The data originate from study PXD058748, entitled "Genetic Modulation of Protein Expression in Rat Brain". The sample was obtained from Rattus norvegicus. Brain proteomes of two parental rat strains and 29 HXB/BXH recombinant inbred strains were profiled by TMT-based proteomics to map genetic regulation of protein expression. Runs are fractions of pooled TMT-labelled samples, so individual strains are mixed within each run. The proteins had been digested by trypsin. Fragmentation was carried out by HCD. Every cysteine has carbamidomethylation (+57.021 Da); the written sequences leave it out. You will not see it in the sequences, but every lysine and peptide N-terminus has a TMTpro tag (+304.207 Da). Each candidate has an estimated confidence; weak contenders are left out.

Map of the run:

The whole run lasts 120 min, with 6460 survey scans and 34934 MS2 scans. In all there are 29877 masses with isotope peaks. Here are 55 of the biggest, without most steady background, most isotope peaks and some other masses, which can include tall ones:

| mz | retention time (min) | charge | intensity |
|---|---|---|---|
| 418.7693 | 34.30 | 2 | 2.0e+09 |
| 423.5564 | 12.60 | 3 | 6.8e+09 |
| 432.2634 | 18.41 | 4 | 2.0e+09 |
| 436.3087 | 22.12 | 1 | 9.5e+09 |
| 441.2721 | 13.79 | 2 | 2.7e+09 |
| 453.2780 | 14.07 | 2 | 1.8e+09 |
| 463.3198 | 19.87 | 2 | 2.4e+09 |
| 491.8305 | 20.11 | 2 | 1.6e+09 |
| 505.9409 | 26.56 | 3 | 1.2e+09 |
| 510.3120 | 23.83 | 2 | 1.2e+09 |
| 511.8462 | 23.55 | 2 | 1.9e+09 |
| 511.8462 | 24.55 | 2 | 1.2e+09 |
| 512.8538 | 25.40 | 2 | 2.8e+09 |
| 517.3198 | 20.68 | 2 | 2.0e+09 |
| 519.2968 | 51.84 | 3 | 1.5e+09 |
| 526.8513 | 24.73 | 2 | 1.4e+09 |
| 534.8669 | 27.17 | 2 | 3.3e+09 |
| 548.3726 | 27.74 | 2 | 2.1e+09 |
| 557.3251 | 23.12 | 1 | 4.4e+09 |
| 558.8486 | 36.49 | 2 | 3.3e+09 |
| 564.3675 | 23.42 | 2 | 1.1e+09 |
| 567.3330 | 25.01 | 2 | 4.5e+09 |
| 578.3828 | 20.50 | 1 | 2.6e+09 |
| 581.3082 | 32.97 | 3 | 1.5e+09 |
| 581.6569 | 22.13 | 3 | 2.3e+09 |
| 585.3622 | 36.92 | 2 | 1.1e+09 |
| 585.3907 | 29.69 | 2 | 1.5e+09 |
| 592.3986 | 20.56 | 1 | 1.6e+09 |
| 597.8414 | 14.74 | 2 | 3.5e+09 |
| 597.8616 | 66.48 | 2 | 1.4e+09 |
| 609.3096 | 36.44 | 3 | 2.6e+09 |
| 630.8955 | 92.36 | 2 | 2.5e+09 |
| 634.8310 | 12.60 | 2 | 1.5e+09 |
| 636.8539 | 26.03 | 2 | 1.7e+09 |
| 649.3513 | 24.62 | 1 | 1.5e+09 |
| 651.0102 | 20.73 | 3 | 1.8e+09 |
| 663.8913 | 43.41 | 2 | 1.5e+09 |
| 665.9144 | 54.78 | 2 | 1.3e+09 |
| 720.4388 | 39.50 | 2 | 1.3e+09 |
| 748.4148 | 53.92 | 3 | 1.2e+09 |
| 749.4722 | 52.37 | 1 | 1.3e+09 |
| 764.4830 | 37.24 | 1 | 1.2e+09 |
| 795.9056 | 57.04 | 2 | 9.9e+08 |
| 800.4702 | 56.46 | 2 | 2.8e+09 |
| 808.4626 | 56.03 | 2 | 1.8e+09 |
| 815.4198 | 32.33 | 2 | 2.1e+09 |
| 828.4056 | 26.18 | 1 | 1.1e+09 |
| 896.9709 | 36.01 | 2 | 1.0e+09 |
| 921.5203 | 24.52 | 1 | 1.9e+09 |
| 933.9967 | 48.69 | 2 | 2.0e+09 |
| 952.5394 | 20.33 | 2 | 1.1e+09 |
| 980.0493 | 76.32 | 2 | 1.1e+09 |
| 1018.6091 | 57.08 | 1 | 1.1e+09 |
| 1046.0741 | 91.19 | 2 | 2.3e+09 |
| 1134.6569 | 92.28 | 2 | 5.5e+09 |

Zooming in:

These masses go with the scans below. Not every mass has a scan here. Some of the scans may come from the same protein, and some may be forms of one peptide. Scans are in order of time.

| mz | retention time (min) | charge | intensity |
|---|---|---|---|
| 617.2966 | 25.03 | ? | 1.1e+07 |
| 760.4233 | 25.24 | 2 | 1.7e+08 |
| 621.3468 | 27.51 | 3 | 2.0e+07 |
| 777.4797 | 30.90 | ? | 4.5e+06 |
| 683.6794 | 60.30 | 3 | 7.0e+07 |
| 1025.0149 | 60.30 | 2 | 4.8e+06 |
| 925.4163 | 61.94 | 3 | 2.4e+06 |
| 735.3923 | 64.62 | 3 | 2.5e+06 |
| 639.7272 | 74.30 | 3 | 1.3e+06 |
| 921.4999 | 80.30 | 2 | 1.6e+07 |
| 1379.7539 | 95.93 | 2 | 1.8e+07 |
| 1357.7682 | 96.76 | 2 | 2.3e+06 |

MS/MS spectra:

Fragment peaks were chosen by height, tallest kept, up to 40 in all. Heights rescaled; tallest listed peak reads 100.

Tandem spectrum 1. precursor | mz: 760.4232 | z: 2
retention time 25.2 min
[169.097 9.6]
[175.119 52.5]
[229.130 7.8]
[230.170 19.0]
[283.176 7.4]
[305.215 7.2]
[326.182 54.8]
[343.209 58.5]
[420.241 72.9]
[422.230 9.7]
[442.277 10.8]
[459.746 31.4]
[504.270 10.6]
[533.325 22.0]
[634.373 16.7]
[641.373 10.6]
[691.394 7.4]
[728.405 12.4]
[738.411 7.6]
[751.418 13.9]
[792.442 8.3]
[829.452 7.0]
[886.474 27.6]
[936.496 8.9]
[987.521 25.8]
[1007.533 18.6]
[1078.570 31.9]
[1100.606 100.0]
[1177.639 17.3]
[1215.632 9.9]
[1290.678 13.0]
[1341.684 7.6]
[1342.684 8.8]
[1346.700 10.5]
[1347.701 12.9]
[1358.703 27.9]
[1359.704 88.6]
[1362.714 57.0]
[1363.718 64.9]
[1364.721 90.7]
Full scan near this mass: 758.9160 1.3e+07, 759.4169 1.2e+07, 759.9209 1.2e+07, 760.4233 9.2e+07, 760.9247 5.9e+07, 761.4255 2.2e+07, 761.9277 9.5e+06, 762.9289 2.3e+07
Candidate: HAQSFLTQAGR 50%
Fragment annotation: 175.119 -> y(1) | 305.215 -> tag ion | 442.277 -> b(1) | 504.270 -> y(9)++ | 641.373 -> b(3) | 728.405 -> b(4) | 751.418 -> parent-H2O++ | 792.442 -> y(7) | 1007.533 -> y(9) | 1078.570 -> y(10)

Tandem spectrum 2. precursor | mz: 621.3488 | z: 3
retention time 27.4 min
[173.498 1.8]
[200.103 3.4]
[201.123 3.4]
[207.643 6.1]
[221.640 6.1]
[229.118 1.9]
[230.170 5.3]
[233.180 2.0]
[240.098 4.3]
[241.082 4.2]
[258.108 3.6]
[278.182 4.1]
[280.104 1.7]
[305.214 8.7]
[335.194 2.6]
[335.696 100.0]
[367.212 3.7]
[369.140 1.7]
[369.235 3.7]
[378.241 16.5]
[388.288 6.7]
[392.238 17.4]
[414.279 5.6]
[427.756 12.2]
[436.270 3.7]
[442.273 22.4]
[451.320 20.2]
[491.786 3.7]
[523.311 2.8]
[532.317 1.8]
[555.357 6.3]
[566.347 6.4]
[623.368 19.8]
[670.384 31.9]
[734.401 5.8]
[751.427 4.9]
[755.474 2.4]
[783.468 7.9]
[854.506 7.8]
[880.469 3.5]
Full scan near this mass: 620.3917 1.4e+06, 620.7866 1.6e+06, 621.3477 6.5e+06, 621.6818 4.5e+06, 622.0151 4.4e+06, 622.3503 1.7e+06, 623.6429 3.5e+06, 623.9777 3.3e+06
Candidate: HLDIAQEQGDK 99%
Fragment annotation: 200.103 -> int(AQ) | 201.123 -> int(LD-CO) | 221.640 -> b(1)++ | 229.118 -> int(LD) | 240.098 -> int(QE-H2O) | 258.108 -> int(QE) | 278.182 -> b(2)++ | 305.214 -> tag ion | 335.696 -> b(3)++ | 367.212 -> y(4)-H2O++ | 392.238 -> b(4)++ | 414.279 -> a(1) | 427.756 -> b(5)++ | 442.273 -> b(1) | 451.320 -> y(1) | 491.786 -> b(6)++ | 555.357 -> b(2) | 566.347 -> y(2) | 623.368 -> y(3) | 670.384 -> b(3) | 734.401 -> y(4)-NH3 | 751.427 -> y(4) | 755.474 -> a(4) | 783.468 -> b(4) | 854.506 -> b(5) | 880.469 -> y(5)

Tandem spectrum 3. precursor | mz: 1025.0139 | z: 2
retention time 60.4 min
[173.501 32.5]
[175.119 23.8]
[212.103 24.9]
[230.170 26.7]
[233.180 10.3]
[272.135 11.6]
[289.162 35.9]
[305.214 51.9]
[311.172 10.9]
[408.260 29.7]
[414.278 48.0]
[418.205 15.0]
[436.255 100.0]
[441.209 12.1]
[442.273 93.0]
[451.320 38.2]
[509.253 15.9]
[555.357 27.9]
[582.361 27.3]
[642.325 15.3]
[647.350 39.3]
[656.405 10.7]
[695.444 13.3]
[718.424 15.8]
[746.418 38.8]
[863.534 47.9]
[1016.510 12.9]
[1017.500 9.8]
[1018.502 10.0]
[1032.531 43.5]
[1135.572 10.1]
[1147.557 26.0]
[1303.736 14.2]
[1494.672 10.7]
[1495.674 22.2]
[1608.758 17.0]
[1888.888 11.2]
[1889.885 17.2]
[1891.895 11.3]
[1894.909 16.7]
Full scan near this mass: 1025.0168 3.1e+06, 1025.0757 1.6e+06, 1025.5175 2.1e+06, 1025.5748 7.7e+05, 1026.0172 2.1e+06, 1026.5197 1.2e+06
Candidate: HITMDDLSTALEENR 99%
Fragment annotation: 175.119 -> y(1) | 272.135 -> y(2)-NH3 | 289.162 -> y(2) | 305.214 -> tag ion | 414.278 -> a(1) | 418.205 -> y(3) | 442.273 -> b(1) | 555.357 -> b(2) | 642.325 -> y(5)-H2O | 656.405 -> b(3) | 1016.510 -> parent-NH3++ | 1017.500 -> b(6) | 1018.502 -> b(6) M+1 | 1032.531 -> y(9) | 1147.557 -> y(10) | 1494.672 -> y(13)

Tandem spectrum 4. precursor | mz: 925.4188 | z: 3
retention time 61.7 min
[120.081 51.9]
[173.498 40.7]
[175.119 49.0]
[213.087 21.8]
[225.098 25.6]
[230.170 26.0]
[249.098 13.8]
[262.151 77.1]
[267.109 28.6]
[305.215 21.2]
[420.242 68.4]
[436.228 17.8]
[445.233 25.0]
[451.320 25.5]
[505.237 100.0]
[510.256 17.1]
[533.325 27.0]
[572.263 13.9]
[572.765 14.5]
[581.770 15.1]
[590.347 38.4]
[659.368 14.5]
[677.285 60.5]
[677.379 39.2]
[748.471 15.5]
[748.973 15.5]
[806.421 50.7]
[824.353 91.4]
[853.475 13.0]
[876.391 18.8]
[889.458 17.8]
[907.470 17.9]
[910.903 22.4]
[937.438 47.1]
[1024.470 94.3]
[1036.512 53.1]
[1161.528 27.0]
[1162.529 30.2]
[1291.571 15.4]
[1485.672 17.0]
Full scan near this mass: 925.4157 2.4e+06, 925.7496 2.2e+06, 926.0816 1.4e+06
Candidate: DLGSETEFADDEHSIFGDNESR 99%
Fragment annotation: 120.081 -> imm(F) | 175.119 -> y(1) | 225.098 -> int(HS) | 249.098 -> int(EH-H2O) | 262.151 -> y(2) | 267.109 -> int(EH) | 305.215 -> tag ion | 420.242 -> b(1) | 505.237 -> y(4) | 533.325 -> b(2) | 572.263 -> y(10)-H2O++ | 572.765 -> y(10)-H2O++ M+1 | 590.347 -> b(3) | 659.368 -> b(4)-H2O | 677.285 -> y(6) | 677.379 -> b(4) | 806.421 -> b(5) | 824.353 -> y(7) | 889.458 -> b(6)-H2O | 907.470 -> b(6) | 937.438 -> y(8) | 1024.470 -> y(9) | 1036.512 -> b(7) | 1161.528 -> y(10) | 1162.529 -> y(10) M+1 | 1291.571 -> b(21)-H2O++

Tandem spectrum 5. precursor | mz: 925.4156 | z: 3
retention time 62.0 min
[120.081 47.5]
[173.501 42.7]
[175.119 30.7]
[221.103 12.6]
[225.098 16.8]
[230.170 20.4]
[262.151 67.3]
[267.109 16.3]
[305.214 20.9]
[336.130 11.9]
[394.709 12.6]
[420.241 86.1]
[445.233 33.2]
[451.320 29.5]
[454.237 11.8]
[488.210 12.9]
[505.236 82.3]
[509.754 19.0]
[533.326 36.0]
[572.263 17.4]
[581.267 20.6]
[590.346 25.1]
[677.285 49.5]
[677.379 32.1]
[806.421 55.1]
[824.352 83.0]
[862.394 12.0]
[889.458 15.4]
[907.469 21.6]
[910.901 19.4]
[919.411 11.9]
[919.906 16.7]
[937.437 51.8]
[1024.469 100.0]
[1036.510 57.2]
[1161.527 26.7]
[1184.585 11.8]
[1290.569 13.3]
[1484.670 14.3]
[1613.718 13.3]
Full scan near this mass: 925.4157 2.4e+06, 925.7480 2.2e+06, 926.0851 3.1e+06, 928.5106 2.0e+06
The same precursor as scan 4 and at about the same time. Recurring here: scan 4's y(1), y(2), y(4), y(6), y(7), y(8), y(9) and y(10).
Candidate: DLGSETEFADDEHSIFGDNESR 99%
Fragment annotation: 120.081 -> imm(F) | 175.119 -> y(1) | 225.098 -> int(HS) | 262.151 -> y(2) | 267.109 -> int(EH) | 305.214 -> tag ion | 420.241 -> b(1) | 488.210 -> y(4)-NH3 | 505.236 -> y(4) | 533.326 -> b(2) | 572.263 -> y(10)-H2O++ | 581.267 -> y(10)++ | 590.346 -> b(3) | 677.285 -> y(6) | 677.379 -> b(4) | 806.421 -> b(5) | 824.352 -> y(7) | 889.458 -> b(6)-H2O | 907.469 -> b(6) | 919.411 -> b(14)++ | 919.906 -> b(14)++ M+1 | 937.437 -> y(8) | 1024.469 -> y(9) | 1036.510 -> b(7) | 1161.527 -> y(10) | 1290.569 -> y(11) | 1484.670 -> b(11) | 1613.718 -> b(12)

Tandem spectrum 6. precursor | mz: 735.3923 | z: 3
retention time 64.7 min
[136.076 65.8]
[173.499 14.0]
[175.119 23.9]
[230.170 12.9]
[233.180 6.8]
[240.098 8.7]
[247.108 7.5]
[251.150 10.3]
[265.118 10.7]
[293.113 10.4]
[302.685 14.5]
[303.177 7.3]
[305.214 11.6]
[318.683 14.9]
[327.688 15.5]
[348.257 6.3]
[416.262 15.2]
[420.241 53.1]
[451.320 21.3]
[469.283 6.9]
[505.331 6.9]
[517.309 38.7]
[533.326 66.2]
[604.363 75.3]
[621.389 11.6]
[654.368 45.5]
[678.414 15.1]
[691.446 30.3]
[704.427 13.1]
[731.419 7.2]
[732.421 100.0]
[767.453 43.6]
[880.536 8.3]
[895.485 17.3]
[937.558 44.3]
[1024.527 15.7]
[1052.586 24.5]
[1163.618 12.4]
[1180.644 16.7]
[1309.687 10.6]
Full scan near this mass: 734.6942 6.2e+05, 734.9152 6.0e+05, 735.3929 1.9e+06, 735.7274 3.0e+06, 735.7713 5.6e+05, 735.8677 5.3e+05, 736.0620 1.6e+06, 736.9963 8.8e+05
Candidate: DIAQYEQDGILHTLQR 99%
Fragment annotation: 136.076 -> imm(Y) | 175.119 -> y(1) | 251.150 -> int(LH) | 265.118 -> int(YE-CO) | 293.113 -> int(YE) | 303.177 -> y(2) | 305.214 -> tag ion | 318.683 -> y(5)-H2O++ | 327.688 -> y(5)++ | 416.262 -> y(3) | 420.241 -> b(1) | 469.283 -> y(8)++ | 505.331 -> a(2) | 517.309 -> y(4) | 533.326 -> b(2) | 604.363 -> b(3) | 654.368 -> y(5) | 704.427 -> a(4) | 732.421 -> b(4) | 767.453 -> y(6) | 880.536 -> y(7) | 895.485 -> b(5) | 937.558 -> y(8) | 1024.527 -> b(6) | 1052.586 -> y(9) | 1163.618 -> y(10)-NH3 | 1180.644 -> y(10) | 1309.687 -> y(11)

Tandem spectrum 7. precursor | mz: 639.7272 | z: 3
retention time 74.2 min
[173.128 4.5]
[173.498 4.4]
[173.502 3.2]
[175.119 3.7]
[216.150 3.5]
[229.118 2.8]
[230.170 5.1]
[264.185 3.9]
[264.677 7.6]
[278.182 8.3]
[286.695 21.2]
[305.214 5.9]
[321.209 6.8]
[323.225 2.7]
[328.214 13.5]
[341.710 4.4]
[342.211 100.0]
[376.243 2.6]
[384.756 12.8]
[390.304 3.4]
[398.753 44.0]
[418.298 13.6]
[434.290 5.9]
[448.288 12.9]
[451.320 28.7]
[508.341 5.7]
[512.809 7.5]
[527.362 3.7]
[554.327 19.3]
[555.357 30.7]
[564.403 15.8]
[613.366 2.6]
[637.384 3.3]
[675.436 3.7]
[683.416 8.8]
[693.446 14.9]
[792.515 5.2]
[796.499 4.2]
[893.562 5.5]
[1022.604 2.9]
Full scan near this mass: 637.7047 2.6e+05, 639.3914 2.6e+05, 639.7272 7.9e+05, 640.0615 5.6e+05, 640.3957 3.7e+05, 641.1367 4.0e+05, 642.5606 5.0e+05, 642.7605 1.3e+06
Candidate: LHQLVETVELK 99%
Fragment annotation: 229.118 -> int(VE) | 278.182 -> b(2)++ | 305.214 -> tag ion | 342.211 -> b(3)++ | 390.304 -> a(1) | 398.753 -> b(4)++ | 418.298 -> b(1) | 434.290 -> y(1)-NH3 | 448.288 -> b(5)++ | 451.320 -> y(1) | 512.809 -> b(6)++ | 527.362 -> a(2) | 554.327 -> b(7)-H2O++ | 555.357 -> b(2) | 564.403 -> y(2) | 675.436 -> y(3)-H2O | 683.416 -> b(3) | 693.446 -> y(3) | 792.515 -> y(4) | 796.499 -> b(4) | 893.562 -> y(5) | 1022.604 -> y(6)

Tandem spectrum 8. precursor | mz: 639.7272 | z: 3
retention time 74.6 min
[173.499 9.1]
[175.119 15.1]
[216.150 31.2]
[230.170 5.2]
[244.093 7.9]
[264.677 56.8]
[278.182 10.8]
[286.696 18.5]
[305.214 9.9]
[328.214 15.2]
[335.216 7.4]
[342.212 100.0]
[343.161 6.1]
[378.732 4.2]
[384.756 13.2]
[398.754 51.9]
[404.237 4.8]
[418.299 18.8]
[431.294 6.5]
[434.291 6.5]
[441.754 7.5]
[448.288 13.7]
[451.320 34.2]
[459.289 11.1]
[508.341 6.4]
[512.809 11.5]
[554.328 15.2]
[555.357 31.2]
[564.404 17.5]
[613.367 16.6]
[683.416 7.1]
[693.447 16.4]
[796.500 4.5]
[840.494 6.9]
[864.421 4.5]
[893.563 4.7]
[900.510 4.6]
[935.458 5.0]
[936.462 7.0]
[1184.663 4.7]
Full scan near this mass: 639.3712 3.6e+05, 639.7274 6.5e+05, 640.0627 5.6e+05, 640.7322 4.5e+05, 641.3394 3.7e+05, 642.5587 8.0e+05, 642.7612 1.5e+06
The same precursor as scan 7 and at about the same time. Recurring here: scan 7's b(4), b(4)++, b(5)++, b(6)++, y(1), y(2), y(3) and y(5).
Candidate: LHQLVETVELK 99%
Fragment annotation: 278.182 -> b(2)++ | 305.214 -> tag ion | 342.212 -> b(3)++ | 398.754 -> b(4)++ | 418.299 -> b(1) | 434.291 -> y(1)-NH3 | 448.288 -> b(5)++ | 451.320 -> y(1) | 512.809 -> b(6)++ | 554.328 -> b(7)-H2O++ | 555.357 -> b(2) | 564.404 -> y(2) | 683.416 -> b(3) | 693.447 -> y(3) | 796.500 -> b(4) | 893.563 -> y(5)

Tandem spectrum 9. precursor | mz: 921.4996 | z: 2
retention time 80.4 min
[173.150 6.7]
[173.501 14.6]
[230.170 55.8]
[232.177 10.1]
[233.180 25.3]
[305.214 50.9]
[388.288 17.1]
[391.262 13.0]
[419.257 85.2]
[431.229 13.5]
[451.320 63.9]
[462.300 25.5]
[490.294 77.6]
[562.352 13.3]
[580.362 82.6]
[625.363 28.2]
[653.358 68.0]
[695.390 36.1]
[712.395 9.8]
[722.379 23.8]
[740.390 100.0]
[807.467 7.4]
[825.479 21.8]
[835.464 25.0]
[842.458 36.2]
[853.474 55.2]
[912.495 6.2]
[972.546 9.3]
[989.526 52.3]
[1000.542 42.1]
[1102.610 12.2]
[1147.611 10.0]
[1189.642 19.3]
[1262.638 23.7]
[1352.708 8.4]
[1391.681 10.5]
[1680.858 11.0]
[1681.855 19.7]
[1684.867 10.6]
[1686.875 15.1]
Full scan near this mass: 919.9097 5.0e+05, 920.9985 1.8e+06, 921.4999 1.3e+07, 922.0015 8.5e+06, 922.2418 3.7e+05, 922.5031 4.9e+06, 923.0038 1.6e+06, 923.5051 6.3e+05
Candidate: NAYSIFFDEK 99%
Fragment annotation: 305.214 -> tag ion | 391.262 -> a(1) | 419.257 -> b(1) | 451.320 -> y(1) | 462.300 -> a(2) | 490.294 -> b(2) | 562.352 -> y(2)-H2O | 580.362 -> y(2) | 625.363 -> a(3) | 653.358 -> b(3) | 695.390 -> y(3) | 712.395 -> a(4) | 722.379 -> b(4)-H2O | 740.390 -> b(4) | 825.479 -> a(5) | 835.464 -> b(5)-H2O | 842.458 -> y(4) | 853.474 -> b(5) | 912.495 -> parent-H2O++ | 972.546 -> a(6) | 989.526 -> y(5) | 1000.542 -> b(6) | 1102.610 -> y(6) | 1147.611 -> b(7) | 1189.642 -> y(7) | 1262.638 -> b(8) | 1352.708 -> y(8) | 1391.681 -> b(9)

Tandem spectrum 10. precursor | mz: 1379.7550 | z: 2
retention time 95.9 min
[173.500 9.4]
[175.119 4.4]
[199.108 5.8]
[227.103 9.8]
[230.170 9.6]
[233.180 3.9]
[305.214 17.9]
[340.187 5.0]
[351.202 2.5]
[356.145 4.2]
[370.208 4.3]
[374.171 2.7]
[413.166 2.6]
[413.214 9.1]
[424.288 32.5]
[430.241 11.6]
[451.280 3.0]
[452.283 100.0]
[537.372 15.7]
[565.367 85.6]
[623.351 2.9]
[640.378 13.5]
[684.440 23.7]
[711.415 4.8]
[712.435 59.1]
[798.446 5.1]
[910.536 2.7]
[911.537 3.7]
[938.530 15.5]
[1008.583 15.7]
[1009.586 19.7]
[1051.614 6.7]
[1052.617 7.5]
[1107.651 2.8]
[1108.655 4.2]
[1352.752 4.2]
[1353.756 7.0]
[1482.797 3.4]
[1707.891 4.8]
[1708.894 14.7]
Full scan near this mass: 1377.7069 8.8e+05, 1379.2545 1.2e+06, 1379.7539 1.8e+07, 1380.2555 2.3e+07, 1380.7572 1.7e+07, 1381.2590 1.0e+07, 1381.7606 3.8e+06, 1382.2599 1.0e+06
Candidate: FLFPELPEEGSTVPLSAPLPTGR 99%
Fragment annotation: 175.119 -> y(1) | 199.108 -> int(PT) | 227.103 -> int(PE) | 305.214 -> tag ion | 340.187 -> int(PEL) | 356.145 -> int(PEE) | 374.171 -> int(FPE) | 413.166 -> int(PEEG) | 413.214 -> y(4)-NH3 | 424.288 -> a(1) | 430.241 -> y(4) | 452.283 -> b(1) | 537.372 -> a(2) | 565.367 -> b(2) | 623.351 -> y(6)-NH3 | 640.378 -> y(6) | 684.440 -> a(3) | 711.415 -> y(7) | 712.435 -> b(3) | 798.446 -> y(8) | 910.536 -> a(5) | 911.537 -> y(9) | 938.530 -> b(5) | 1008.583 -> y(10) | 1009.586 -> y(10) M+1 | 1051.614 -> b(6) | 1052.617 -> b(6) M+1 | 1107.651 -> y(11) | 1352.752 -> y(14) | 1707.891 -> y(17)

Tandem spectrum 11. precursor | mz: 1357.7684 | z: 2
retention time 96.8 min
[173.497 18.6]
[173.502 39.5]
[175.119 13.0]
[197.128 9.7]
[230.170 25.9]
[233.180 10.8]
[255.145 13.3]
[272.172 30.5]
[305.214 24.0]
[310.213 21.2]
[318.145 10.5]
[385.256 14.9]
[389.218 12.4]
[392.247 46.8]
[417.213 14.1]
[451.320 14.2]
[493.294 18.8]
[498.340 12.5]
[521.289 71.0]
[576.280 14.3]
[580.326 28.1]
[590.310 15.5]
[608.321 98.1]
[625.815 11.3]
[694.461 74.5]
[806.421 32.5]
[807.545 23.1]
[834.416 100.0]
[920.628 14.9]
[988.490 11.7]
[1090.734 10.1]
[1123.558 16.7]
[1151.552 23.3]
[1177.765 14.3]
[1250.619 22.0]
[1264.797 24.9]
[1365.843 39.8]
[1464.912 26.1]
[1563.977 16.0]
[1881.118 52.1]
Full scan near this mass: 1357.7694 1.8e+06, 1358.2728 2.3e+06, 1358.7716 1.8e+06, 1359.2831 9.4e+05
Candidate: SESPEPGYVVTSSGLLLPVLLPR 99%
Fragment annotation: 175.119 -> y(1) | 197.128 -> int(PV) | 255.145 -> y(2)-NH3 | 272.172 -> y(2) | 305.214 -> tag ion | 310.213 -> int(LPV) | 318.145 -> int(PGY) | 385.256 -> y(3) | 392.247 -> b(1) | 417.213 -> int(PGYV) | 493.294 -> a(2) | 498.340 -> y(4) | 521.289 -> b(2) | 580.326 -> a(3) | 590.310 -> b(3)-H2O | 608.321 -> b(3) | 694.461 -> y(6) | 806.421 -> a(5) | 807.545 -> y(7) | 834.416 -> b(5) | 920.628 -> y(8) | 988.490 -> b(7) | 1090.734 -> y(10) | 1123.558 -> a(8) | 1151.552 -> b(8) | 1177.765 -> y(11) | 1250.619 -> b(9) | 1264.797 -> y(12) | 1365.843 -> y(13) | 1464.912 -> y(14) | 1563.977 -> y(15) | 1881.118 -> y(18)

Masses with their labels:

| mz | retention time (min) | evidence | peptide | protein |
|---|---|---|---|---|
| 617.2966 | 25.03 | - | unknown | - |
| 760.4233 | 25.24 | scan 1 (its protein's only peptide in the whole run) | HAQSFLTQAGR (only a guess) | Itgal, if the peptide is right (rests on one peptide) |
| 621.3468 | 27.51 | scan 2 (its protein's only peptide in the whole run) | HLDIAQEQGDK | Gpsm1 (rests on one peptide) |
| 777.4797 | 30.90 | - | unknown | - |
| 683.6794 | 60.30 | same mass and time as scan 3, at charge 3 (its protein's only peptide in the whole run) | HITMDDLSTALEENR | Bcat1 (rests on one peptide) |
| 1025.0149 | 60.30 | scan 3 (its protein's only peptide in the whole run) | HITMDDLSTALEENR | Bcat1 (rests on one peptide) |
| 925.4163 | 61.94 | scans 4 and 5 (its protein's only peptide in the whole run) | DLGSETEFADDEHSIFGDNESR | Scn9a (rests on one peptide) |
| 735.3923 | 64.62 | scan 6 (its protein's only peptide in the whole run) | DIAQYEQDGILHTLQR | Osbpl5 (rests on one peptide) |
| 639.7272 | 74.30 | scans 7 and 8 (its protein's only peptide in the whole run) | LHQLVETVELK | Rapgefl1 (rests on one peptide) |
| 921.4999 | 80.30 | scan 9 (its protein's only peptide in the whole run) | NAYSIFFDEK | Syt12 (rests on one peptide) |
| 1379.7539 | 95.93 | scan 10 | FLFPELPEEGSTVPLSAPLPTGR | Als2 |
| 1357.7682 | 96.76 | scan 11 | SESPEPGYVVTSSGLLLPVLLPR | Als2 |

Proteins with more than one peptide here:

- Scans 10 and 11: 2 peptides of Alsin (Als2, P0C5Y8). These scans cover residues 1422-1444 and 1456-1478 of its 1651 residues.